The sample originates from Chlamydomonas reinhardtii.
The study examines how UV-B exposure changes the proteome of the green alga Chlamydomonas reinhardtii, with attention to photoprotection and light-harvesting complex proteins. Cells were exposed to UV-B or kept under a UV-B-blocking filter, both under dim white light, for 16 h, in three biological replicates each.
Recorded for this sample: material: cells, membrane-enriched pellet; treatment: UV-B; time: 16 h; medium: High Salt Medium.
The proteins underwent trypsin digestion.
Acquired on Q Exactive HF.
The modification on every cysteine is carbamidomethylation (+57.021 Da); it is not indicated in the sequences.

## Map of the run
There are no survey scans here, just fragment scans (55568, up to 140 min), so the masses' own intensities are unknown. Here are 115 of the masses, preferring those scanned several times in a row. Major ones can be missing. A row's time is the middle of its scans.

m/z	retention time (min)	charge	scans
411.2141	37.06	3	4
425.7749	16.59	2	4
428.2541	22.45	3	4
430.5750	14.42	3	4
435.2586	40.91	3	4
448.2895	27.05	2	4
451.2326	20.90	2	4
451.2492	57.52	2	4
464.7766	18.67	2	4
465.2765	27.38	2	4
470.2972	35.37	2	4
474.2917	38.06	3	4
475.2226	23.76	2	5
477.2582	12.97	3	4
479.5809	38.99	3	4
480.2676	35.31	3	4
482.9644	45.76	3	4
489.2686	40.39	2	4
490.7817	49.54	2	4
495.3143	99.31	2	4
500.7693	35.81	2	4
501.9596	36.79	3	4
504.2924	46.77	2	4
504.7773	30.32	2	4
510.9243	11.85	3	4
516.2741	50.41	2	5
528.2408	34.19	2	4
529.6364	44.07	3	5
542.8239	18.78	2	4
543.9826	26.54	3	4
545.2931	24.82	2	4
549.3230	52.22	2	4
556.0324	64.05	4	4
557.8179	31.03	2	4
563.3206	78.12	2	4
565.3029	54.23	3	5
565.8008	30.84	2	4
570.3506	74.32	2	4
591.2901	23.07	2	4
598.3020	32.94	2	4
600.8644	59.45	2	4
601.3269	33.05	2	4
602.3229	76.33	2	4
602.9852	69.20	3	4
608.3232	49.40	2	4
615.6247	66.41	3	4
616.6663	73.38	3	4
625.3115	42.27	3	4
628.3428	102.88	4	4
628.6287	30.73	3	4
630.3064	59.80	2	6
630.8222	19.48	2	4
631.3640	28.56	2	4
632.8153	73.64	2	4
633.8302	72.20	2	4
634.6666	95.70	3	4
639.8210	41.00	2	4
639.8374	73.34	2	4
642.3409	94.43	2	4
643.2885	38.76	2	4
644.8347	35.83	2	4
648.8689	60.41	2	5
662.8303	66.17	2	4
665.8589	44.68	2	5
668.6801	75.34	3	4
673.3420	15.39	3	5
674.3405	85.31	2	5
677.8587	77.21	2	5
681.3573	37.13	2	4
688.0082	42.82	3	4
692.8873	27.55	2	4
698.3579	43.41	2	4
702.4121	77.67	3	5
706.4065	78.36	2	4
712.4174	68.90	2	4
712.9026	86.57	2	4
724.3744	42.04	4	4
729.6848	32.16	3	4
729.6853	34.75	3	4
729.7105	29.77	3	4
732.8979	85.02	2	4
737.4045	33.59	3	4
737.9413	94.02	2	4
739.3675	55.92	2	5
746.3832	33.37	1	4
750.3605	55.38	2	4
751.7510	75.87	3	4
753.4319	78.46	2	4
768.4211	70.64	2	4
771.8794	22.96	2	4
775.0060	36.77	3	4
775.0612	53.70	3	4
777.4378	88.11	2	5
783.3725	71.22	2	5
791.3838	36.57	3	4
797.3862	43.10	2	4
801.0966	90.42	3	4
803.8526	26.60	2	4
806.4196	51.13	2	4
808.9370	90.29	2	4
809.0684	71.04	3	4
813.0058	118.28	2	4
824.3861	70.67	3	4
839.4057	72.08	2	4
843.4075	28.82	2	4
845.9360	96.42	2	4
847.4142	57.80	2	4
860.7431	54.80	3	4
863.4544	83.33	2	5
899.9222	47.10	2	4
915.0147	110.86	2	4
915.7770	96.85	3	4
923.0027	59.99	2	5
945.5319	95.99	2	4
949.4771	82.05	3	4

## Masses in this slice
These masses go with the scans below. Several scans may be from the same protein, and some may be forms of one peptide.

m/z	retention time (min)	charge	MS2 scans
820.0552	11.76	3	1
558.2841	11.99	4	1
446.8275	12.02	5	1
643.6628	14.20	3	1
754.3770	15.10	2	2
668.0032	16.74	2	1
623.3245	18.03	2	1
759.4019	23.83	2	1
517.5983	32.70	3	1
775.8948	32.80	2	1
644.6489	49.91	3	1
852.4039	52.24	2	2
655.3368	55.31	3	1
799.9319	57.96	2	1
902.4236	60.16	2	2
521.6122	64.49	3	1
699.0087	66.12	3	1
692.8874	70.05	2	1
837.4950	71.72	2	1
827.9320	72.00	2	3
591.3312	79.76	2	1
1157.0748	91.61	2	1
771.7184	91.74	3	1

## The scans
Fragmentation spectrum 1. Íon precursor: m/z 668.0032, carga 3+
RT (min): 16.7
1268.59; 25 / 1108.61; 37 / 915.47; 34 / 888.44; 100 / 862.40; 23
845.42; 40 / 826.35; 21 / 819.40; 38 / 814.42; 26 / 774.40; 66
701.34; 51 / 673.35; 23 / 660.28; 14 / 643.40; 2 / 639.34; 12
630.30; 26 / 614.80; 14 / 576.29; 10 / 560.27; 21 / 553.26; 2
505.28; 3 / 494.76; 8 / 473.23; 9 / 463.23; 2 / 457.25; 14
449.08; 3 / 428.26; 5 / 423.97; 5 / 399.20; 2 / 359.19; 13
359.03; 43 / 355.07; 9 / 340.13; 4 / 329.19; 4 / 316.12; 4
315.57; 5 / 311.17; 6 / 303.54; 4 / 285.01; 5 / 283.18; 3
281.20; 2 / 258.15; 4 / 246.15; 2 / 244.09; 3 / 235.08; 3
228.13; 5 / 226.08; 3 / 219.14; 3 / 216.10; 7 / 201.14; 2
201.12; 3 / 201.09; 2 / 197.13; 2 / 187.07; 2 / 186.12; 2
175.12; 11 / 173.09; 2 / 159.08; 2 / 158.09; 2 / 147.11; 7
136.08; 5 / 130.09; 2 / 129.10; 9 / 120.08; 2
Best hit: MRDQVALTNQATLSNPDK, 0.99
Peak identities:
1268.59; 25 <?> / 1108.61; 37 <?> / 915.47; 34 <b8> / 888.44; 100 <?> / 862.40; 23 <?>
845.42; 40 <y8> / 826.35; 21 <?> / 819.40; 38 <?> / 814.42; 26 <b7> / 774.40; 66 <y7>
701.34; 51 <b6> / 673.35; 23 <y6> / 660.28; 14 <?> / 643.40; 2 <?> / 639.34; 12 <?>
630.30; 26 <b5> / 614.80; 14 <b11(2+)> / 576.29; 10 <?> / 560.27; 21 <y5> / 553.26; 2 <?>
505.28; 3 <?> / 494.76; 8 <?> / 473.23; 9 <y4> / 463.23; 2 <?> / 457.25; 14 <?>
449.08; 3 <?> / 428.26; 5 <?> / 423.97; 5 <?> / 399.20; 2 <b7-NH3(2+)> / 359.19; 13 <y3>
359.03; 43 <?> / 355.07; 9 <?> / 340.13; 4 <?> / 329.19; 4 <?> / 316.12; 4 <?>
315.57; 5 <?> / 311.17; 6 <?> / 303.54; 4 <?> / 285.01; 5 <?> / 283.18; 3 <?>
281.20; 2 <?> / 258.15; 4 <?> / 246.15; 2 <?> / 244.09; 3 <int(DQ)> / 235.08; 3 <?>
228.13; 5 <int(QV)> / 226.08; 3 <?> / 219.14; 3 <?> / 216.10; 7 <int(TN)> / 201.14; 2 <?>
201.12; 3 <int(LS)> / 201.09; 2 <?> / 197.13; 2 <?> / 187.07; 2 <?> / 186.12; 2 <?>
175.12; 11 <?> / 173.09; 2 <int(AT)> / 159.08; 2 <?> / 158.09; 2 <?> / 147.11; 7 <y1>
136.08; 5 <?> / 130.09; 2 <y1-NH3> / 129.10; 9 <y1-H2O> / 120.08; 2 <?>

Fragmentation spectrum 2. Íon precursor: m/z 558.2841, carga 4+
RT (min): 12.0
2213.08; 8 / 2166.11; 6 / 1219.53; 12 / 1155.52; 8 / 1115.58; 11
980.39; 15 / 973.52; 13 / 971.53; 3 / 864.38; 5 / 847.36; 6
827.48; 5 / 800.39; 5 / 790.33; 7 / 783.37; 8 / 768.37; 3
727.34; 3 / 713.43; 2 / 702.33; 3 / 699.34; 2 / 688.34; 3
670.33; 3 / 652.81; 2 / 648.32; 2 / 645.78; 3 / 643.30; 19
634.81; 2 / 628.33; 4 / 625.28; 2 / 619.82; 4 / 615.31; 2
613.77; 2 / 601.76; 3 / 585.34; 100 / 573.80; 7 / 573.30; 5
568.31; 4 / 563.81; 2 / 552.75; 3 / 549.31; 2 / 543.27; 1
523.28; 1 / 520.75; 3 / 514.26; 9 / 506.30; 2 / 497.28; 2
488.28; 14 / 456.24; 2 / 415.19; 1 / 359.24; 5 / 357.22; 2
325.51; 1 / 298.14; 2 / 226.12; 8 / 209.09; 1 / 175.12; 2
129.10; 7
Best hit: EREVEM(ox)GKEDLANKPEAIR, 0.99
Peak identities:
2213.08; 8 <?> / 2166.11; 6 <?> / 1219.53; 12 <b10> / 1155.52; 8 <b10-CH4SO> / 1115.58; 11 <?>
980.39; 15 <?> / 973.52; 13 <?> / 971.53; 3 <?> / 864.38; 5 <?> / 847.36; 6 <b7>
827.48; 5 <y7> / 800.39; 5 <?> / 790.33; 7 <b6> / 783.37; 8 <b7-CH4SO> / 768.37; 3 <?>
727.34; 3 <?> / 713.43; 2 <y6> / 702.33; 3 <b12(2+)> / 699.34; 2 <?> / 688.34; 3 <?>
670.33; 3 <?> / 652.81; 2 <?> / 648.32; 2 <b17(3+)> / 645.78; 3 <?> / 643.30; 19 <b5>
634.81; 2 <?> / 628.33; 4 <y11(2+)> / 625.28; 2 <?> / 619.82; 4 <y11-NH3(2+)> / 615.31; 2 <?>
613.77; 2 <?> / 601.76; 3 <b10-NH3(2+)> / 585.34; 100 <y5> / 573.80; 7 <?> / 573.30; 5 <?>
568.31; 4 <y5-NH3> / 563.81; 2 <y10(2+)> / 552.75; 3 <b9(2+)> / 549.31; 2 <?> / 543.27; 1 <?>
523.28; 1 <?> / 520.75; 3 <?> / 514.26; 9 <b4> / 506.30; 2 <y9(2+)> / 497.28; 2 <?>
488.28; 14 <y4> / 456.24; 2 <?> / 415.19; 1 <b3> / 359.24; 5 <y3> / 357.22; 2 <y6(2+)>
325.51; 1 <?> / 298.14; 2 <int(PEA)> / 226.12; 8 <?> / 209.09; 1 <?> / 175.12; 2 <y1>
129.10; 7 <?>

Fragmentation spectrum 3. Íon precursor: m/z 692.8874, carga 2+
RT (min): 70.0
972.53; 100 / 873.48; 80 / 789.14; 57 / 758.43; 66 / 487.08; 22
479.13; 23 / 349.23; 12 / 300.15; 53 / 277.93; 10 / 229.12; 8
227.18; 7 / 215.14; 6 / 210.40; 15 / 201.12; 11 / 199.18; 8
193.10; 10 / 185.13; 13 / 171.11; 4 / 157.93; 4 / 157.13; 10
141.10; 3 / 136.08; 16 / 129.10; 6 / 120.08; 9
Best hit: ALDLVDAVGDAVVK, 0.90
Peak identities:
972.53; 100 <y10> / 873.48; 80 <?> / 789.14; 57 <?> / 758.43; 66 <y8> / 487.08; 22 <?>
479.13; 23 <?> / 349.23; 12 <?> / 300.15; 53 <b3> / 277.93; 10 <?> / 229.12; 8 <int(LD)>
227.18; 7 <?> / 215.14; 6 <?> / 210.40; 15 <?> / 201.12; 11 <int(LD-CO)> / 199.18; 8 <?>
193.10; 10 <?> / 185.13; 13 <b2> / 171.11; 4 <int(AV)> / 157.93; 4 <?> / 157.13; 10 <a2>
141.10; 3 <?> / 136.08; 16 <?> / 129.10; 6 <y1-H2O> / 120.08; 9 <?>

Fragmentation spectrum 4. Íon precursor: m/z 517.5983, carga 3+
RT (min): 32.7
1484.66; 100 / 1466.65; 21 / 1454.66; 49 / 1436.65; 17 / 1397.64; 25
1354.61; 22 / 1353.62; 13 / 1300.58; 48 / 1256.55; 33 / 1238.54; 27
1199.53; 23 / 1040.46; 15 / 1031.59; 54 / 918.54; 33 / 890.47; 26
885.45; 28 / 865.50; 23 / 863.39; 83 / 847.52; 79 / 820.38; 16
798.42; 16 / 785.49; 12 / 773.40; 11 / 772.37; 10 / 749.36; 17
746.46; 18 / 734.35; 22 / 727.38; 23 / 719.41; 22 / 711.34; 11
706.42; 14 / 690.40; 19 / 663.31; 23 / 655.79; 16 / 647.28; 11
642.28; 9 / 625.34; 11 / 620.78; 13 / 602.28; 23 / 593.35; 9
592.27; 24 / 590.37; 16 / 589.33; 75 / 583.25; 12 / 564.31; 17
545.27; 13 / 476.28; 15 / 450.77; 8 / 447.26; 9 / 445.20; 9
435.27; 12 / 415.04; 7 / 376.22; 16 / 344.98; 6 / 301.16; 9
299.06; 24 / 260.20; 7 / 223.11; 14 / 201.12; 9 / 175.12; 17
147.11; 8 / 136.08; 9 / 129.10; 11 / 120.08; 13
Best hit: KSNDFAAEVAAATGAK, 0.99
Peak identities:
1484.66; 100 <?> / 1466.65; 21 <?> / 1454.66; 49 <?> / 1436.65; 17 <?> / 1397.64; 25 <?>
1354.61; 22 <?> / 1353.62; 13 <?> / 1300.58; 48 <?> / 1256.55; 33 <?> / 1238.54; 27 <?>
1199.53; 23 <?> / 1040.46; 15 <?> / 1031.59; 54 <?> / 918.54; 33 <?> / 890.47; 26 <?>
885.45; 28 <?> / 865.50; 23 <?> / 863.39; 83 <b8> / 847.52; 79 <?> / 820.38; 16 <?>
798.42; 16 <?> / 785.49; 12 <?> / 773.40; 11 <?> / 772.37; 10 <?> / 749.36; 17 <?>
746.46; 18 <?> / 734.35; 22 <b7> / 727.38; 23 <?> / 719.41; 22 <?> / 711.34; 11 <?>
706.42; 14 <?> / 690.40; 19 <?> / 663.31; 23 <b6> / 655.79; 16 <?> / 647.28; 11 <?>
642.28; 9 <?> / 625.34; 11 <?> / 620.78; 13 <?> / 602.28; 23 <?> / 593.35; 9 <?>
592.27; 24 <b5> / 590.37; 16 <?> / 589.33; 75 <y7> / 583.25; 12 <?> / 564.31; 17 <?>
545.27; 13 <?> / 476.28; 15 <?> / 450.77; 8 <?> / 447.26; 9 <y5> / 445.20; 9 <b4>
435.27; 12 <?> / 415.04; 7 <?> / 376.22; 16 <y4> / 344.98; 6 <?> / 301.16; 9 <?>
299.06; 24 <?> / 260.20; 7 <?> / 223.11; 14 <b4(2+)> / 201.12; 9 <y2-NH3> / 175.12; 17 <?>
147.11; 8 <y1> / 136.08; 9 <?> / 129.10; 11 <y1-H2O> / 120.08; 13 <imm. F>

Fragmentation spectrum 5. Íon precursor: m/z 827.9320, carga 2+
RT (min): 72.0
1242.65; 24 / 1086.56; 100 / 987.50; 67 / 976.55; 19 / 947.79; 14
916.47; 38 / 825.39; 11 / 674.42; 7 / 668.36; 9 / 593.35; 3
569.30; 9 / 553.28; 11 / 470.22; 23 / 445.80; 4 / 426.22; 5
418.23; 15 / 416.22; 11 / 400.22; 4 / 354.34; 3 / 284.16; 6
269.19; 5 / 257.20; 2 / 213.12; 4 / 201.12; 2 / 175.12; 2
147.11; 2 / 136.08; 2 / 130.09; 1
Best hit: (fo)-IAAEGVVASYIHPGSR, 0.85
Peak identities:
1242.65; 24 <y12> / 1086.56; 100 <y10> / 987.50; 67 <y9> / 976.55; 19 <?> / 947.79; 14 <?>
916.47; 38 <y8> / 825.39; 11 <?> / 674.42; 7 <?> / 668.36; 9 <b7> / 593.35; 3 <?>
569.30; 9 <b6> / 553.28; 11 <y5> / 470.22; 23 <b5> / 445.80; 4 <?> / 426.22; 5 <?>
418.23; 15 <?> / 416.22; 11 <y4> / 400.22; 4 <?> / 354.34; 3 <?> / 284.16; 6 <b3>
269.19; 5 <?> / 257.20; 2 <?> / 213.12; 4 <b2> / 201.12; 2 <?> / 175.12; 2 <y1>
147.11; 2 <?> / 136.08; 2 <imm. Y> / 130.09; 1 <?>

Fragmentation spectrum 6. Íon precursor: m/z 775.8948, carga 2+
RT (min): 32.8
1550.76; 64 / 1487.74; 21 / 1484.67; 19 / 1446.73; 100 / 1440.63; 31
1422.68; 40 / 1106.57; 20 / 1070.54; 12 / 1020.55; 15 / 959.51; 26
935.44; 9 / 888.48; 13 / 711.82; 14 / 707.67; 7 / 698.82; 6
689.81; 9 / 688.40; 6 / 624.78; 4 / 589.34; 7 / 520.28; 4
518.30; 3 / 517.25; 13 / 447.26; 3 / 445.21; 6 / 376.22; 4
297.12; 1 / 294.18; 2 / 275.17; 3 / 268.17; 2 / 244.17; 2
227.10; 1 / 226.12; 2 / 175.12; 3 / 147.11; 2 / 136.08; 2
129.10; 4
Same neutral mass as scan 4, at another charge and at about the same time. The peaks in common include scan 4's b4, y1, y4, y5 and y7.
Best hit: KSNDFAAEVAAATGAK, 0.99
Peak identities:
1550.76; 64 <?> / 1487.74; 21 <?> / 1484.67; 19 <?> / 1446.73; 100 <?> / 1440.63; 31 <?>
1422.68; 40 <y15> / 1106.57; 20 <y12> / 1070.54; 12 <?> / 1020.55; 15 <?> / 959.51; 26 <y11>
935.44; 9 <?> / 888.48; 13 <y10> / 711.82; 14 <?> / 707.67; 7 <?> / 698.82; 6 <?>
689.81; 9 <?> / 688.40; 6 <y8> / 624.78; 4 <?> / 589.34; 7 <y7> / 520.28; 4 <?>
518.30; 3 <y6> / 517.25; 13 <b10(2+)> / 447.26; 3 <y5> / 445.21; 6 <b4> / 376.22; 4 <y4>
297.12; 1 <?> / 294.18; 2 <?> / 275.17; 3 <y3> / 268.17; 2 <?> / 244.17; 2 <?>
227.10; 1 <?> / 226.12; 2 <?> / 175.12; 3 <?> / 147.11; 2 <y1> / 136.08; 2 <?>
129.10; 4 <y1-H2O>

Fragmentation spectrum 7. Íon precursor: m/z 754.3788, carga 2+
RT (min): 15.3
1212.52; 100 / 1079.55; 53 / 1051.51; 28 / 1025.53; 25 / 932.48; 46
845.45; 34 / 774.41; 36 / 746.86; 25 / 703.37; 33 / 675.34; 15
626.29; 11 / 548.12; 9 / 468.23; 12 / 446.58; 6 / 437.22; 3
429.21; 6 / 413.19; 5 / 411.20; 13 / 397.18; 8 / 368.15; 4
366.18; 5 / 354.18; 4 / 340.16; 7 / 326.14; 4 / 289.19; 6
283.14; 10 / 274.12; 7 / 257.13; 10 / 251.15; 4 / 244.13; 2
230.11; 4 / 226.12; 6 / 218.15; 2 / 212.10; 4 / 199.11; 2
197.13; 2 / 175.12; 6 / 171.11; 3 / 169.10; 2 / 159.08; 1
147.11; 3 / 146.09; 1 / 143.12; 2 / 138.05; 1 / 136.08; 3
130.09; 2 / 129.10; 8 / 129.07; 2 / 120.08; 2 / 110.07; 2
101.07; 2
Best hit: AGQTAFSAAGGAASAAAK, 0.99
Peak identities:
1212.52; 100 <?> / 1079.55; 53 <y13> / 1051.51; 28 <?> / 1025.53; 25 <?> / 932.48; 46 <y12>
845.45; 34 <y11> / 774.41; 36 <y10> / 746.86; 25 <?> / 703.37; 33 <y9> / 675.34; 15 <?>
626.29; 11 <?> / 548.12; 9 <?> / 468.23; 12 <?> / 446.58; 6 <?> / 437.22; 3 <?>
429.21; 6 <b5> / 413.19; 5 <?> / 411.20; 13 <b5-H2O> / 397.18; 8 <?> / 368.15; 4 <?>
366.18; 5 <?> / 354.18; 4 <?> / 340.16; 7 <b4-H2O> / 326.14; 4 <?> / 289.19; 6 <y3>
283.14; 10 <?> / 274.12; 7 <?> / 257.13; 10 <b3> / 251.15; 4 <?> / 244.13; 2 <?>
230.11; 4 <int(QT)> / 226.12; 6 <?> / 218.15; 2 <y2> / 212.10; 4 <int(QT-H2O)> / 199.11; 2 <?>
197.13; 2 <?> / 175.12; 6 <?> / 171.11; 3 <?> / 169.10; 2 <?> / 159.08; 1 <int(SA)>
147.11; 3 <y1> / 146.09; 1 <?> / 143.12; 2 <?> / 138.05; 1 <?> / 136.08; 3 <?>
130.09; 2 <y1-NH3> / 129.10; 8 <y1-H2O> / 129.07; 2 <b2> / 120.08; 2 <imm. F> / 110.07; 2 <?>
101.07; 2 <a2>

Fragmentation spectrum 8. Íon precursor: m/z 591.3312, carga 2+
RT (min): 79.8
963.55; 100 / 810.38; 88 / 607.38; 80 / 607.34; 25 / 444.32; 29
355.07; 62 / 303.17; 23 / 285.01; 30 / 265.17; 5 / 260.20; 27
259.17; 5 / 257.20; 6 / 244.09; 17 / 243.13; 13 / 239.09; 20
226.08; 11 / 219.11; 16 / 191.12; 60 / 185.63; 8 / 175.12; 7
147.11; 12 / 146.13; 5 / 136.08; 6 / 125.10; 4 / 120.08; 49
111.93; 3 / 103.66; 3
Best hit: AFNELYALLK, 0.99
Peak identities:
963.55; 100 <y8> / 810.38; 88 <?> / 607.38; 80 <y5> / 607.34; 25 <?> / 444.32; 29 <y4>
355.07; 62 <?> / 303.17; 23 <?> / 285.01; 30 <?> / 265.17; 5 <?> / 260.20; 27 <y2>
259.17; 5 <?> / 257.20; 6 <?> / 244.09; 17 <int(NE)> / 243.13; 13 <int(EL)> / 239.09; 20 <?>
226.08; 11 <?> / 219.11; 16 <b2> / 191.12; 60 <a2> / 185.63; 8 <?> / 175.12; 7 <?>
147.11; 12 <y1> / 146.13; 5 <?> / 136.08; 6 <imm. Y> / 125.10; 4 <?> / 120.08; 49 <imm. F>
111.93; 3 <?> / 103.66; 3 <?>

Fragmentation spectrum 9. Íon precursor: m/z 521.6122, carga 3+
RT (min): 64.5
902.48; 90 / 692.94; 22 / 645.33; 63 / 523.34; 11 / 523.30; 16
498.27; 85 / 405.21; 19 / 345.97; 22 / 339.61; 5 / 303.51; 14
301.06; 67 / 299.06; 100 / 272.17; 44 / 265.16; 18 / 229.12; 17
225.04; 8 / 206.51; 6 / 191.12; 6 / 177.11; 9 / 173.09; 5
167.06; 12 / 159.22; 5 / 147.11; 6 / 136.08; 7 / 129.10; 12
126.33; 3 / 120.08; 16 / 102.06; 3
Best hit: IDLTAFEKFPEPR, 0.90
Peak identities:
902.48; 90 <y7> / 692.94; 22 <?> / 645.33; 63 <y5> / 523.34; 11 <?> / 523.30; 16 <?>
498.27; 85 <y4> / 405.21; 19 <?> / 345.97; 22 <?> / 339.61; 5 <?> / 303.51; 14 <?>
301.06; 67 <?> / 299.06; 100 <?> / 272.17; 44 <y2> / 265.16; 18 <?> / 229.12; 17 <b2>
225.04; 8 <?> / 206.51; 6 <?> / 191.12; 6 <?> / 177.11; 9 <?> / 173.09; 5 <int(TA)>
167.06; 12 <?> / 159.22; 5 <?> / 147.11; 6 <?> / 136.08; 7 <?> / 129.10; 12 <?>
126.33; 3 <?> / 120.08; 16 <imm. F> / 102.06; 3 <imm. E>

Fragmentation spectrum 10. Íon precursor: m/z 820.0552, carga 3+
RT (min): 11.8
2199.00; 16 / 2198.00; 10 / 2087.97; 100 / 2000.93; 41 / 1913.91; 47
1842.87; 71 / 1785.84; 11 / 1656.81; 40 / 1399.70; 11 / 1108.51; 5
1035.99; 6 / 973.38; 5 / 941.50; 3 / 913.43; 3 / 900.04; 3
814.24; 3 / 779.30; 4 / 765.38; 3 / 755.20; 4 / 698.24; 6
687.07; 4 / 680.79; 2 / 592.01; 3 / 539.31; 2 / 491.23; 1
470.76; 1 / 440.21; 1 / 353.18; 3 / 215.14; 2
Best hit: ELQSSAGEGAESSGVEGQAQPQRR, 0.90
Peak identities:
2199.00; 16 <y22-NH3> / 2198.00; 10 <y22-H2O> / 2087.97; 100 <y21> / 2000.93; 41 <y20> / 1913.91; 47 <y19>
1842.87; 71 <y18> / 1785.84; 11 <y17> / 1656.81; 40 <y16> / 1399.70; 11 <y13> / 1108.51; 5 <y22(2+)>
1035.99; 6 <y21-NH3(2+)> / 973.38; 5 <?> / 941.50; 3 <?> / 913.43; 3 <y18-NH3(2+)> / 900.04; 3 <?>
814.24; 3 <?> / 779.30; 4 <?> / 765.38; 3 <?> / 755.20; 4 <?> / 698.24; 6 <?>
687.07; 4 <?> / 680.79; 2 <?> / 592.01; 3 <?> / 539.31; 2 <y4-NH3> / 491.23; 1 <?>
470.76; 1 <y8(2+)> / 440.21; 1 <b4-H2O> / 353.18; 3 <b3-H2O> / 215.14; 2 <a2>

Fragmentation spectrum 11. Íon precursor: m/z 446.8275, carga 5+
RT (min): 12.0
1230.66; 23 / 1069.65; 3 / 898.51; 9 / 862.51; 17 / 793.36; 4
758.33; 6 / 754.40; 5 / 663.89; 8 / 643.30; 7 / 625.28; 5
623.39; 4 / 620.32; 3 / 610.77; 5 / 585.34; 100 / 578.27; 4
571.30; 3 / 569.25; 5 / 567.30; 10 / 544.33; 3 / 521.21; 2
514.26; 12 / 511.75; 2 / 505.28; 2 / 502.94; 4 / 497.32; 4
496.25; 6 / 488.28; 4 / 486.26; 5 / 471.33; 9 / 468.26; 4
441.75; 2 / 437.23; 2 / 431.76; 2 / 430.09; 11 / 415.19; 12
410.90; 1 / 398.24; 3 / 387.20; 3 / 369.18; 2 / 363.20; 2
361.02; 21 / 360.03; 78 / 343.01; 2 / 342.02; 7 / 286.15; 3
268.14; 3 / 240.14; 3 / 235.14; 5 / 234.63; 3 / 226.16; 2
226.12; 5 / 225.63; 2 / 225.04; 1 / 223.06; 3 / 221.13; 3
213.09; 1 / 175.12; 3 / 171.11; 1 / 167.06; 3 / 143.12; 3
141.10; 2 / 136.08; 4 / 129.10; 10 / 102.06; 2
The same neutral mass as scan 2, in a different charge state and at about the same time. The peaks in common include scan 2's b3, b4, b5, y1, y4 and y5.
Best hit: EREVEM(ox)GKEDLANKPEAIR, 0.90
Peak identities:
1230.66; 23 <?> / 1069.65; 3 <?> / 898.51; 9 <y8> / 862.51; 17 <?> / 793.36; 4 <?>
758.33; 6 <?> / 754.40; 5 <?> / 663.89; 8 <?> / 643.30; 7 <b5> / 625.28; 5 <?>
623.39; 4 <?> / 620.32; 3 <?> / 610.77; 5 <?> / 585.34; 100 <y5> / 578.27; 4 <?>
571.30; 3 <?> / 569.25; 5 <?> / 567.30; 10 <?> / 544.33; 3 <?> / 521.21; 2 <?>
514.26; 12 <b4> / 511.75; 2 <?> / 505.28; 2 <?> / 502.94; 4 <?> / 497.32; 4 <?>
496.25; 6 <b4-H2O> / 488.28; 4 <y4> / 486.26; 5 <a4> / 471.33; 9 <?> / 468.26; 4 <?>
441.75; 2 <?> / 437.23; 2 <?> / 431.76; 2 <?> / 430.09; 11 <?> / 415.19; 12 <b3>
410.90; 1 <?> / 398.24; 3 <?> / 387.20; 3 <a3> / 369.18; 2 <?> / 363.20; 2 <?>
361.02; 21 <?> / 360.03; 78 <?> / 343.01; 2 <?> / 342.02; 7 <?> / 286.15; 3 <b2>
268.14; 3 <b2-H2O> / 240.14; 3 <?> / 235.14; 5 <?> / 234.63; 3 <?> / 226.16; 2 <?>
226.12; 5 <?> / 225.63; 2 <?> / 225.04; 1 <?> / 223.06; 3 <?> / 221.13; 3 <?>
213.09; 1 <?> / 175.12; 3 <y1> / 171.11; 1 <?> / 167.06; 3 <?> / 143.12; 3 <?>
141.10; 2 <?> / 136.08; 4 <?> / 129.10; 10 <?> / 102.06; 2 <a1>

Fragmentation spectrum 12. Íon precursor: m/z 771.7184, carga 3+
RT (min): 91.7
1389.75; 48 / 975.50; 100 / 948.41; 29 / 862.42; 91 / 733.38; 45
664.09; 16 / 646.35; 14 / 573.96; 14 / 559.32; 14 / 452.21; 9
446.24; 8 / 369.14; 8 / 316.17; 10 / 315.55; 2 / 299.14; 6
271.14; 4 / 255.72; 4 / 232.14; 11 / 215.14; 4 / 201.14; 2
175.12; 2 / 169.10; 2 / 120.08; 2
Best hit: YYQPGESVPAFVLESSLVDGR, 0.90
Peak identities:
1389.75; 48 <y13> / 975.50; 100 <y9> / 948.41; 29 <?> / 862.42; 91 <y8> / 733.38; 45 <y7>
664.09; 16 <?> / 646.35; 14 <y6> / 573.96; 14 <?> / 559.32; 14 <y5> / 452.21; 9 <?>
446.24; 8 <y4> / 369.14; 8 <?> / 316.17; 10 <int(PAF)> / 315.55; 2 <?> / 299.14; 6 <a2>
271.14; 4 <?> / 255.72; 4 <?> / 232.14; 11 <y2> / 215.14; 4 <?> / 201.14; 2 <?>
175.12; 2 <y1> / 169.10; 2 <int(PA)> / 120.08; 2 <imm. F>

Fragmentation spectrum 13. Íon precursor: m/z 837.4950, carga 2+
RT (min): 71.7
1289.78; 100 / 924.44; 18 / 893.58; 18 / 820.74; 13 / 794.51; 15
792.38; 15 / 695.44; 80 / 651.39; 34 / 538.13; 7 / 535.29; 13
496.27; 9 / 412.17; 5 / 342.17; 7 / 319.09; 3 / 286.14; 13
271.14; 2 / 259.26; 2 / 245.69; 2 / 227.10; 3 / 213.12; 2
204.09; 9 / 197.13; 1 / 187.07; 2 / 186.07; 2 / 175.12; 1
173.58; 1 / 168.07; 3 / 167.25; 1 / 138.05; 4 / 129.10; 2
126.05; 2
Best hit: GEVVPEGLVVPPALVAK, 0.90
Peak identities:
1289.78; 100 <y13> / 924.44; 18 <?> / 893.58; 18 <y9> / 820.74; 13 <?> / 794.51; 15 <y8>
792.38; 15 <?> / 695.44; 80 <y7> / 651.39; 34 <?> / 538.13; 7 <?> / 535.29; 13 <?>
496.27; 9 <int(PEGLV)> / 412.17; 5 <?> / 342.17; 7 <?> / 319.09; 3 <?> / 286.14; 13 <b3>
271.14; 2 <?> / 259.26; 2 <?> / 245.69; 2 <?> / 227.10; 3 <int(PE)> / 213.12; 2 <?>
204.09; 9 <?> / 197.13; 1 <int(VP)> / 187.07; 2 <b2> / 186.07; 2 <?> / 175.12; 1 <?>
173.58; 1 <?> / 168.07; 3 <?> / 167.25; 1 <?> / 138.05; 4 <?> / 129.10; 2 <y1-H2O>
126.05; 2 <?>

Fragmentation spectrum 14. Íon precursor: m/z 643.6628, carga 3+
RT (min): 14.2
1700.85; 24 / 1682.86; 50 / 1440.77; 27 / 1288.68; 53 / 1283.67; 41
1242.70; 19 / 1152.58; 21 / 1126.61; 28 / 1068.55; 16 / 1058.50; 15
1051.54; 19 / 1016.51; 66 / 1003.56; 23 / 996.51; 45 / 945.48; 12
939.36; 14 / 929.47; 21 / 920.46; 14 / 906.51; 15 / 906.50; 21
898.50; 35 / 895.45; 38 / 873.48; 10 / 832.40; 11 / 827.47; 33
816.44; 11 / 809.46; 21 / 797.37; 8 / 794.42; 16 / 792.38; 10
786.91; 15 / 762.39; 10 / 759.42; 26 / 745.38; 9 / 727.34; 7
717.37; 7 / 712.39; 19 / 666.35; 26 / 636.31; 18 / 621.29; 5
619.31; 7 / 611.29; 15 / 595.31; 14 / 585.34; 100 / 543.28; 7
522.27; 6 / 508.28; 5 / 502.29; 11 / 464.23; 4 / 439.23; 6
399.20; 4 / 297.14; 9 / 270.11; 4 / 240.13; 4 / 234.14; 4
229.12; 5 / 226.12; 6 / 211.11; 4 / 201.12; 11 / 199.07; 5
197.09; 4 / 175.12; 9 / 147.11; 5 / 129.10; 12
Compared with scan 11, the neutral mass is about 301.13 Da lighter. The peaks in common include that scan's y1, y5 and y8.
Best hit: EVEMGKEDLANKPEAIR, 0.90
Peak identities:
1700.85; 24 <y15> / 1682.86; 50 <y15-H2O> / 1440.77; 27 <y13> / 1288.68; 53 <?> / 1283.67; 41 <?>
1242.70; 19 <?> / 1152.58; 21 <?> / 1126.61; 28 <y10> / 1068.55; 16 <?> / 1058.50; 15 <?>
1051.54; 19 <?> / 1016.51; 66 <?> / 1003.56; 23 <?> / 996.51; 45 <?> / 945.48; 12 <?>
939.36; 14 <?> / 929.47; 21 <?> / 920.46; 14 <?> / 906.51; 15 <?> / 906.50; 21 <?>
898.50; 35 <y8> / 895.45; 38 <?> / 873.48; 10 <?> / 832.40; 11 <?> / 827.47; 33 <y7>
816.44; 11 <?> / 809.46; 21 <y7-H2O> / 797.37; 8 <?> / 794.42; 16 <?> / 792.38; 10 <?>
786.91; 15 <?> / 762.39; 10 <?> / 759.42; 26 <?> / 745.38; 9 <?> / 727.34; 7 <?>
717.37; 7 <?> / 712.39; 19 <?> / 666.35; 26 <?> / 636.31; 18 <?> / 621.29; 5 <?>
619.31; 7 <?> / 611.29; 15 <?> / 595.31; 14 <?> / 585.34; 100 <y5> / 543.28; 7 <?>
522.27; 6 <?> / 508.28; 5 <?> / 502.29; 11 <?> / 464.23; 4 <?> / 439.23; 6 <?>
399.20; 4 <?> / 297.14; 9 <?> / 270.11; 4 <?> / 240.13; 4 <?> / 234.14; 4 <?>
229.12; 5 <b2> / 226.12; 6 <?> / 211.11; 4 <b2-H2O> / 201.12; 11 <a2> / 199.07; 5 <?>
197.09; 4 <?> / 175.12; 9 <y1> / 147.11; 5 <?> / 129.10; 12 <?>

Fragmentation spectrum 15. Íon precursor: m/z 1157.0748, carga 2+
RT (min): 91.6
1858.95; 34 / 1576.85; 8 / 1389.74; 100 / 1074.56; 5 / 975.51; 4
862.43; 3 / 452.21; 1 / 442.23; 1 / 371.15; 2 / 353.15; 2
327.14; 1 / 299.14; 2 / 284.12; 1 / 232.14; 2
Same neutral mass as scan 12, at another charge and at about the same time. Recurring here: that scan's y2, y8, y9 and y13.
Best hit: YYQPGESVPAFVLESSLVDGR, 0.90
Peak identities:
1858.95; 34 <y18> / 1576.85; 8 <?> / 1389.74; 100 <y13> / 1074.56; 5 <y10> / 975.51; 4 <y9>
862.43; 3 <y8> / 452.21; 1 <?> / 442.23; 1 <?> / 371.15; 2 <int(PGES)> / 353.15; 2 <?>
327.14; 1 <b2> / 299.14; 2 <a2> / 284.12; 1 <int(PGE)> / 232.14; 2 <y2>

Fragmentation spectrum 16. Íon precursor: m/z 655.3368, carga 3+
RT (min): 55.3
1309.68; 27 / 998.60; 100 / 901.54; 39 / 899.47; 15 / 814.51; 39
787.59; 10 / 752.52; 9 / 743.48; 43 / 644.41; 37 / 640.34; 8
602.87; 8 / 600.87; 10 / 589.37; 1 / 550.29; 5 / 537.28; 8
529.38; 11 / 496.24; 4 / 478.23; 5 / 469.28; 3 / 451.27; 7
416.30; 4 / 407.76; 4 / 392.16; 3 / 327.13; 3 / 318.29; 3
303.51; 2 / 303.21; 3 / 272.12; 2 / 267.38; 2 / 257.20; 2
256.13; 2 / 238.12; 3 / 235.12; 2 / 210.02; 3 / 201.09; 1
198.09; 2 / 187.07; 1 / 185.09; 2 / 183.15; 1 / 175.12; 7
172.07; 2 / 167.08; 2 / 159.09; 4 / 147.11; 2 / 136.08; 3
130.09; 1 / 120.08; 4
Best hit: FPPVSGYSPDICDLIKR, 0.60
Peak identities:
1309.68; 27 <?> / 998.60; 100 <?> / 901.54; 39 <?> / 899.47; 15 <?> / 814.51; 39 <?>
787.59; 10 <?> / 752.52; 9 <?> / 743.48; 43 <?> / 644.41; 37 <y5> / 640.34; 8 <?>
602.87; 8 <?> / 600.87; 10 <?> / 589.37; 1 <?> / 550.29; 5 <?> / 537.28; 8 <?>
529.38; 11 <y4> / 496.24; 4 <?> / 478.23; 5 <?> / 469.28; 3 <?> / 451.27; 7 <?>
416.30; 4 <y3> / 407.76; 4 <?> / 392.16; 3 <?> / 327.13; 3 <?> / 318.29; 3 <?>
303.51; 2 <?> / 303.21; 3 <y2> / 272.12; 2 <?> / 267.38; 2 <?> / 257.20; 2 <?>
256.13; 2 <?> / 238.12; 3 <?> / 235.12; 2 <?> / 210.02; 3 <?> / 201.09; 1 <?>
198.09; 2 <?> / 187.07; 1 <?> / 185.09; 2 <?> / 183.15; 1 <?> / 175.12; 7 <y1>
172.07; 2 <?> / 167.08; 2 <?> / 159.09; 4 <?> / 147.11; 2 <?> / 136.08; 3 <imm. Y>
130.09; 1 <?> / 120.08; 4 <imm. F>

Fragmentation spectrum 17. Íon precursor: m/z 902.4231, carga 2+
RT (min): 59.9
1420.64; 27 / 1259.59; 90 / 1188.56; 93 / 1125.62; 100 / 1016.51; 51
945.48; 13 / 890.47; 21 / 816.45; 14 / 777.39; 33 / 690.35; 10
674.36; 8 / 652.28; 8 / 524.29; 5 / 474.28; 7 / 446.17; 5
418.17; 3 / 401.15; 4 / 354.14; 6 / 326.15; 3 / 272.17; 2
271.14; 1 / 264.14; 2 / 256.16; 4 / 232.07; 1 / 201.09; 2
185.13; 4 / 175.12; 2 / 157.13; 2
Best hit: ALAECAGDAEAAAEWLR, 0.99
Peak identities:
1420.64; 27 <?> / 1259.59; 90 <y12> / 1188.56; 93 <y11> / 1125.62; 100 <?> / 1016.51; 51 <y9>
945.48; 13 <y8> / 890.47; 21 <?> / 816.45; 14 <?> / 777.39; 33 <?> / 690.35; 10 <?>
674.36; 8 <y5> / 652.28; 8 <?> / 524.29; 5 <?> / 474.28; 7 <y3> / 446.17; 5 <?>
418.17; 3 <?> / 401.15; 4 <?> / 354.14; 6 <?> / 326.15; 3 <?> / 272.17; 2 <?>
271.14; 1 <?> / 264.14; 2 <?> / 256.16; 4 <b3> / 232.07; 1 <int(CA)> / 201.09; 2 <int(AE)>
185.13; 4 <b2> / 175.12; 2 <y1> / 157.13; 2 <a2>

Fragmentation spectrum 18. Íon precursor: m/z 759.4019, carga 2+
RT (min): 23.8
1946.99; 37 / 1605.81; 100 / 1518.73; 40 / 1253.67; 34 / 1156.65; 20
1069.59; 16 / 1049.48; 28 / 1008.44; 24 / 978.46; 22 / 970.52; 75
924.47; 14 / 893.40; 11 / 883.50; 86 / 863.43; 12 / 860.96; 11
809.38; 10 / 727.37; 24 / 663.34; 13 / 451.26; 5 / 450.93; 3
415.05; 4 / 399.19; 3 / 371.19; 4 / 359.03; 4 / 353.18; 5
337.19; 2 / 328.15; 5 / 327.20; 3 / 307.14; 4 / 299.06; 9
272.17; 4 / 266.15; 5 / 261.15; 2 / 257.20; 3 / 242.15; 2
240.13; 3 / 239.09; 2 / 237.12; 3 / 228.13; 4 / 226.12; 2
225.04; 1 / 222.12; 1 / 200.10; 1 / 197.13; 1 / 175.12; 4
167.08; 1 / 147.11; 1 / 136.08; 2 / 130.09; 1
Best hit: YTPSVSPSASAVVPR, 0.99
Peak identities:
1946.99; 37 <?> / 1605.81; 100 <?> / 1518.73; 40 <?> / 1253.67; 34 <y13> / 1156.65; 20 <y12>
1069.59; 16 <y11> / 1049.48; 28 <?> / 1008.44; 24 <?> / 978.46; 22 <?> / 970.52; 75 <y10>
924.47; 14 <?> / 893.40; 11 <?> / 883.50; 86 <y9> / 863.43; 12 <?> / 860.96; 11 <?>
809.38; 10 <?> / 727.37; 24 <?> / 663.34; 13 <?> / 451.26; 5 <?> / 450.93; 3 <?>
415.05; 4 <?> / 399.19; 3 <?> / 371.19; 4 <int(PSVS)> / 359.03; 4 <?> / 353.18; 5 <?>
337.19; 2 <?> / 328.15; 5 <?> / 327.20; 3 <?> / 307.14; 4 <?> / 299.06; 9 <?>
272.17; 4 <y2> / 266.15; 5 <?> / 261.15; 2 <?> / 257.20; 3 <?> / 242.15; 2 <?>
240.13; 3 <?> / 239.09; 2 <?> / 237.12; 3 <a2> / 228.13; 4 <?> / 226.12; 2 <?>
225.04; 1 <?> / 222.12; 1 <?> / 200.10; 1 <?> / 197.13; 1 <?> / 175.12; 4 <y1>
167.08; 1 <?> / 147.11; 1 <?> / 136.08; 2 <imm. Y> / 130.09; 1 <?>

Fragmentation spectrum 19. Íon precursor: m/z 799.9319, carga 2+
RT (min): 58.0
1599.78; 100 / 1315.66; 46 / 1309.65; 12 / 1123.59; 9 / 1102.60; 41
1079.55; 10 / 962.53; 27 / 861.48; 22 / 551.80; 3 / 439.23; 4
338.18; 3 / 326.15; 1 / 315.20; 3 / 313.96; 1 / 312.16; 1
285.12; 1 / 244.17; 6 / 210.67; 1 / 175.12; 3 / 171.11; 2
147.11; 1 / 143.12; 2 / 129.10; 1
Best hit: unidentified

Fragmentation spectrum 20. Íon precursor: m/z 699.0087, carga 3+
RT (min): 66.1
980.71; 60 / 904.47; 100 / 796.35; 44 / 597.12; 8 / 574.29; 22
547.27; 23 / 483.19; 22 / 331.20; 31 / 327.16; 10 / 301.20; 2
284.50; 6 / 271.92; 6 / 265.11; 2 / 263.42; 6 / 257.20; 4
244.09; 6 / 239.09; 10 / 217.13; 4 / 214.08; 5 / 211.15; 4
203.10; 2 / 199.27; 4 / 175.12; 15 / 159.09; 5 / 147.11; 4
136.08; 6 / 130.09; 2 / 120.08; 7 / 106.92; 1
Best hit: IATEM(ox)CLLDQPFLTDPSK, 0.90
Peak identities:
980.71; 60 <?> / 904.47; 100 <y8> / 796.35; 44 <?> / 597.12; 8 <?> / 574.29; 22 <y10(2+)>
547.27; 23 <y5> / 483.19; 22 <?> / 331.20; 31 <y3> / 327.16; 10 <?> / 301.20; 2 <?>
284.50; 6 <?> / 271.92; 6 <?> / 265.11; 2 <?> / 263.42; 6 <?> / 257.20; 4 <?>
244.09; 6 <int(DQ)> / 239.09; 10 <?> / 217.13; 4 <?> / 214.08; 5 <?> / 211.15; 4 <?>
203.10; 2 <?> / 199.27; 4 <?> / 175.12; 15 <?> / 159.09; 5 <?> / 147.11; 4 <y1>
136.08; 6 <?> / 130.09; 2 <y1-NH3> / 120.08; 7 <imm. F> / 106.92; 1 <?>

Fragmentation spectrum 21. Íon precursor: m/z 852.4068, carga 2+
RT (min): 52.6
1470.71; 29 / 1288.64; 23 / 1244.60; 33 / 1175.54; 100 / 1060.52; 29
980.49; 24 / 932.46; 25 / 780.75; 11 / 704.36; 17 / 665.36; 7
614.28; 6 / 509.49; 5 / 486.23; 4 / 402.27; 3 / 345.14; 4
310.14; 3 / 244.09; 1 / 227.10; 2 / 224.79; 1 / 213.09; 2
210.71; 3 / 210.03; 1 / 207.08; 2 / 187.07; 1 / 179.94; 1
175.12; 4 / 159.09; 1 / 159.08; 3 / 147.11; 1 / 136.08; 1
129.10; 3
Best hit: SAADALDGALDAESLER, 0.99
Peak identities:
1470.71; 29 <?> / 1288.64; 23 <y12> / 1244.60; 33 <?> / 1175.54; 100 <y11> / 1060.52; 29 <y10>
980.49; 24 <?> / 932.46; 25 <y8> / 780.75; 11 <?> / 704.36; 17 <y6> / 665.36; 7 <?>
614.28; 6 <?> / 509.49; 5 <?> / 486.23; 4 <?> / 402.27; 3 <?> / 345.14; 4 <b4>
310.14; 3 <?> / 244.09; 1 <int(DGA)> / 227.10; 2 <?> / 224.79; 1 <?> / 213.09; 2 <?>
210.71; 3 <?> / 210.03; 1 <?> / 207.08; 2 <?> / 187.07; 1 <int(AD)> / 179.94; 1 <?>
175.12; 4 <y1> / 159.09; 1 <?> / 159.08; 3 <b2> / 147.11; 1 <?> / 136.08; 1 <?>
129.10; 3 <?>

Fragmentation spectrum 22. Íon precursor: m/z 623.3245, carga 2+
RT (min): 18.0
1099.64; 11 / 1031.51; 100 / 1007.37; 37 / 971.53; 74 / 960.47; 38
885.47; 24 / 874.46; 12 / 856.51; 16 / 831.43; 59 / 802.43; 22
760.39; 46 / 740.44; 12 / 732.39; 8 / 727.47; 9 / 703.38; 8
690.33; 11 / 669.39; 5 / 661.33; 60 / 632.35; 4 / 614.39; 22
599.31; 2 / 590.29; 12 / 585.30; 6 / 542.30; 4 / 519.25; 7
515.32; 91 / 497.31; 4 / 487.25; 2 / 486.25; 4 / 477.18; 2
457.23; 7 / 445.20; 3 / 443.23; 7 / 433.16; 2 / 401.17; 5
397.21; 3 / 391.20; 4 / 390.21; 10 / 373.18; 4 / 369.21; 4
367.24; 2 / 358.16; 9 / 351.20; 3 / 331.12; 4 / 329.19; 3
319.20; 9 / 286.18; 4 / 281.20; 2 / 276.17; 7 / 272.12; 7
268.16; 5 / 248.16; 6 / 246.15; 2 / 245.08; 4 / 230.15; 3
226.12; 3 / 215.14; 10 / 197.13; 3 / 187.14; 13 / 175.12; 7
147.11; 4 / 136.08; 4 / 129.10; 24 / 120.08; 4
Best hit: TLAEAVAAEGSAR, 0.99
Peak identities:
1099.64; 11 <?> / 1031.51; 100 <y11> / 1007.37; 37 <?> / 971.53; 74 <?> / 960.47; 38 <y10>
885.47; 24 <?> / 874.46; 12 <?> / 856.51; 16 <?> / 831.43; 59 <y9> / 802.43; 22 <?>
760.39; 46 <y8> / 740.44; 12 <?> / 732.39; 8 <?> / 727.47; 9 <?> / 703.38; 8 <?>
690.33; 11 <?> / 669.39; 5 <?> / 661.33; 60 <y7> / 632.35; 4 <?> / 614.39; 22 <?>
599.31; 2 <?> / 590.29; 12 <y6> / 585.30; 6 <?> / 542.30; 4 <?> / 519.25; 7 <y5>
515.32; 91 <?> / 497.31; 4 <?> / 487.25; 2 <?> / 486.25; 4 <b5> / 477.18; 2 <?>
457.23; 7 <?> / 445.20; 3 <?> / 443.23; 7 <?> / 433.16; 2 <?> / 401.17; 5 <?>
397.21; 3 <b4-H2O> / 391.20; 4 <?> / 390.21; 10 <y4> / 373.18; 4 <y4-NH3> / 369.21; 4 <?>
367.24; 2 <?> / 358.16; 9 <?> / 351.20; 3 <?> / 331.12; 4 <?> / 329.19; 3 <?>
319.20; 9 <?> / 286.18; 4 <b3> / 281.20; 2 <?> / 276.17; 7 <?> / 272.12; 7 <int(AEA)>
268.16; 5 <b3-H2O> / 248.16; 6 <?> / 246.15; 2 <y2> / 245.08; 4 <?> / 230.15; 3 <?>
226.12; 3 <?> / 215.14; 10 <b2> / 197.13; 3 <b2-H2O> / 187.14; 13 <a2> / 175.12; 7 <y1>
147.11; 4 <?> / 136.08; 4 <?> / 129.10; 24 <?> / 120.08; 4 <?>

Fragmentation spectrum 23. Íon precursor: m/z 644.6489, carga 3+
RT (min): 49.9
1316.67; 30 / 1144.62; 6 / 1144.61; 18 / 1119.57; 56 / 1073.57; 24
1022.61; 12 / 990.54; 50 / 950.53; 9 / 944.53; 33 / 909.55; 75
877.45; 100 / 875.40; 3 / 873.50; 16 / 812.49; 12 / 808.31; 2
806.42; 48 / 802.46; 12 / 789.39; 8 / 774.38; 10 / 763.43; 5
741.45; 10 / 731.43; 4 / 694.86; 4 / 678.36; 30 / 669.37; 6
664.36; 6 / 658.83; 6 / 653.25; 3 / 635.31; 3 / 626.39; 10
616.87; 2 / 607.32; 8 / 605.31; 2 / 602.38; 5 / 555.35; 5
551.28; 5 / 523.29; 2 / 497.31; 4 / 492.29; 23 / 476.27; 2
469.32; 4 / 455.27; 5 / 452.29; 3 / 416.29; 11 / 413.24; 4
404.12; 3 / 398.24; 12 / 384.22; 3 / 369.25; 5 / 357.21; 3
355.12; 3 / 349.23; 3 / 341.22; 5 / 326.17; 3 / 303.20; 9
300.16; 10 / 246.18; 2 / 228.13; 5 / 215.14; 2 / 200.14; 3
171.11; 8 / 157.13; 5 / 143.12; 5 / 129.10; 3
Against scan 17, this peptide measures about 128.09 Da heavier. Shifted by that mass: that scan's y3 to 602.38 (y4 here), y5 to 802.46 (y6 here), y8 to 1073.57 (y9 here), y9 to 1144.61 (y10 here), y11 to 1316.67 (y12 here).
Best hit: ALAECAGDAEAAAEWLRK, 0.99
Peak identities:
1316.67; 30 <y12> / 1144.62; 6 <?> / 1144.61; 18 <y10> / 1119.57; 56 <?> / 1073.57; 24 <y9>
1022.61; 12 <?> / 990.54; 50 <?> / 950.53; 9 <?> / 944.53; 33 <y8> / 909.55; 75 <?>
877.45; 100 <?> / 875.40; 3 <?> / 873.50; 16 <y7> / 812.49; 12 <?> / 808.31; 2 <?>
806.42; 48 <?> / 802.46; 12 <y6> / 789.39; 8 <?> / 774.38; 10 <?> / 763.43; 5 <?>
741.45; 10 <?> / 731.43; 4 <y5> / 694.86; 4 <?> / 678.36; 30 <?> / 669.37; 6 <?>
664.36; 6 <?> / 658.83; 6 <y12(2+)> / 653.25; 3 <?> / 635.31; 3 <?> / 626.39; 10 <?>
616.87; 2 <?> / 607.32; 8 <?> / 605.31; 2 <?> / 602.38; 5 <y4> / 555.35; 5 <?>
551.28; 5 <?> / 523.29; 2 <?> / 497.31; 4 <?> / 492.29; 23 <?> / 476.27; 2 <?>
469.32; 4 <?> / 455.27; 5 <?> / 452.29; 3 <?> / 416.29; 11 <?> / 413.24; 4 <?>
404.12; 3 <int(CAGD)> / 398.24; 12 <?> / 384.22; 3 <?> / 369.25; 5 <?> / 357.21; 3 <y5-H2O(2+)>
355.12; 3 <?> / 349.23; 3 <?> / 341.22; 5 <?> / 326.17; 3 <?> / 303.20; 9 <?>
300.16; 10 <?> / 246.18; 2 <?> / 228.13; 5 <?> / 215.14; 2 <?> / 200.14; 3 <y3-NH3(2+)>
171.11; 8 <?> / 157.13; 5 <a2> / 143.12; 5 <?> / 129.10; 3 <y1-H2O>

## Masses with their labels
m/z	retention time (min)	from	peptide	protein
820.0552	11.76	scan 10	ELQSSAGEGAESSGVEGQAQPQRR	Rhodanese domain-containing protein (A0A2K3DG19)
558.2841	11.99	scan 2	EREVEM(ox)GKEDLANKPEAIR	PETs
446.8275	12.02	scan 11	EREVEM(ox)GKEDLANKPEAIR	PETs
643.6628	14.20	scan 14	EVEMGKEDLANKPEAIR	PETs
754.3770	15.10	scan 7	AGQTAFSAAGGAASAAAK	Rhodanese domain-containing protein (A0A2K3DG19)
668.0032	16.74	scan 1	MRDQVALTNQATLSNPDK	PETs
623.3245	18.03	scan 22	TLAEAVAAEGSAR	Rhodanese domain-containing protein (A0A2K3DG19)
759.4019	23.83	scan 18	YTPSVSPSASAVVPR	Rhodanese domain-containing protein (A0A2K3DG19)
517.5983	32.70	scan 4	KSNDFAAEVAAATGAK	PETs
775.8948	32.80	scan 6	KSNDFAAEVAAATGAK	PETs
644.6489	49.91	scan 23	ALAECAGDAEAAAEWLRK	PETs
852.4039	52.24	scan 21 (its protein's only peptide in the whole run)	SAADALDGALDAESLER	Transmembrane 9 superfamily member (A8JAK4) (rests on one peptide)
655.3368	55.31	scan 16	FPPVSGYSPDICDLIKR (uncertain)	non-specific serine/threonine protein kinase (Q6UPR2), if the peptide is right
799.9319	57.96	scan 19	no label	-
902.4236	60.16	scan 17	ALAECAGDAEAAAEWLR	PETs
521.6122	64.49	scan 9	IDLTAFEKFPEPR	Glycine--tRNA ligase (A0A2K3DRT1)
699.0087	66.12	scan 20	IATEM(ox)CLLDQPFLTDPSK	PETs
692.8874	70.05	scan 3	ALDLVDAVGDAVVK	Rhodanese domain-containing protein (A0A2K3DG19)
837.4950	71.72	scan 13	GEVVPEGLVVPPALVAK	Rhodanese domain-containing protein (A0A2K3DG19)
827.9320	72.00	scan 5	(fo)-IAAEGVVASYIHPGSR	PETs
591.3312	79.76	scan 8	AFNELYALLK	non-specific serine/threonine protein kinase (Q6UPR2)
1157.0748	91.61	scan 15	YYQPGESVPAFVLESSLVDGR	PETs
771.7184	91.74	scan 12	YYQPGESVPAFVLESSLVDGR	PETs

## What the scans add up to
- Scans 1, 2, 4, 5, 6, 11, 12, 14, 15, 17, 20 and 23: 9 peptides of Polyprotein of EF-Ts, chloroplastic (PETs, A8J637). These scans cover residues 304-324, 582-599, 679-697, 708-725, 850-865, 947-964 and 998-1013 of its 1013 residues.
- Scans 3, 7, 10, 13, 18 and 22: 6 peptides of Rhodanese domain-containing protein (CHLRE_09g416850v5, A0A2K3DG19). These scans cover residues 397-413, 740-752, 1055-1086, 1577-1591 and 1596-1619 of its 1690 residues.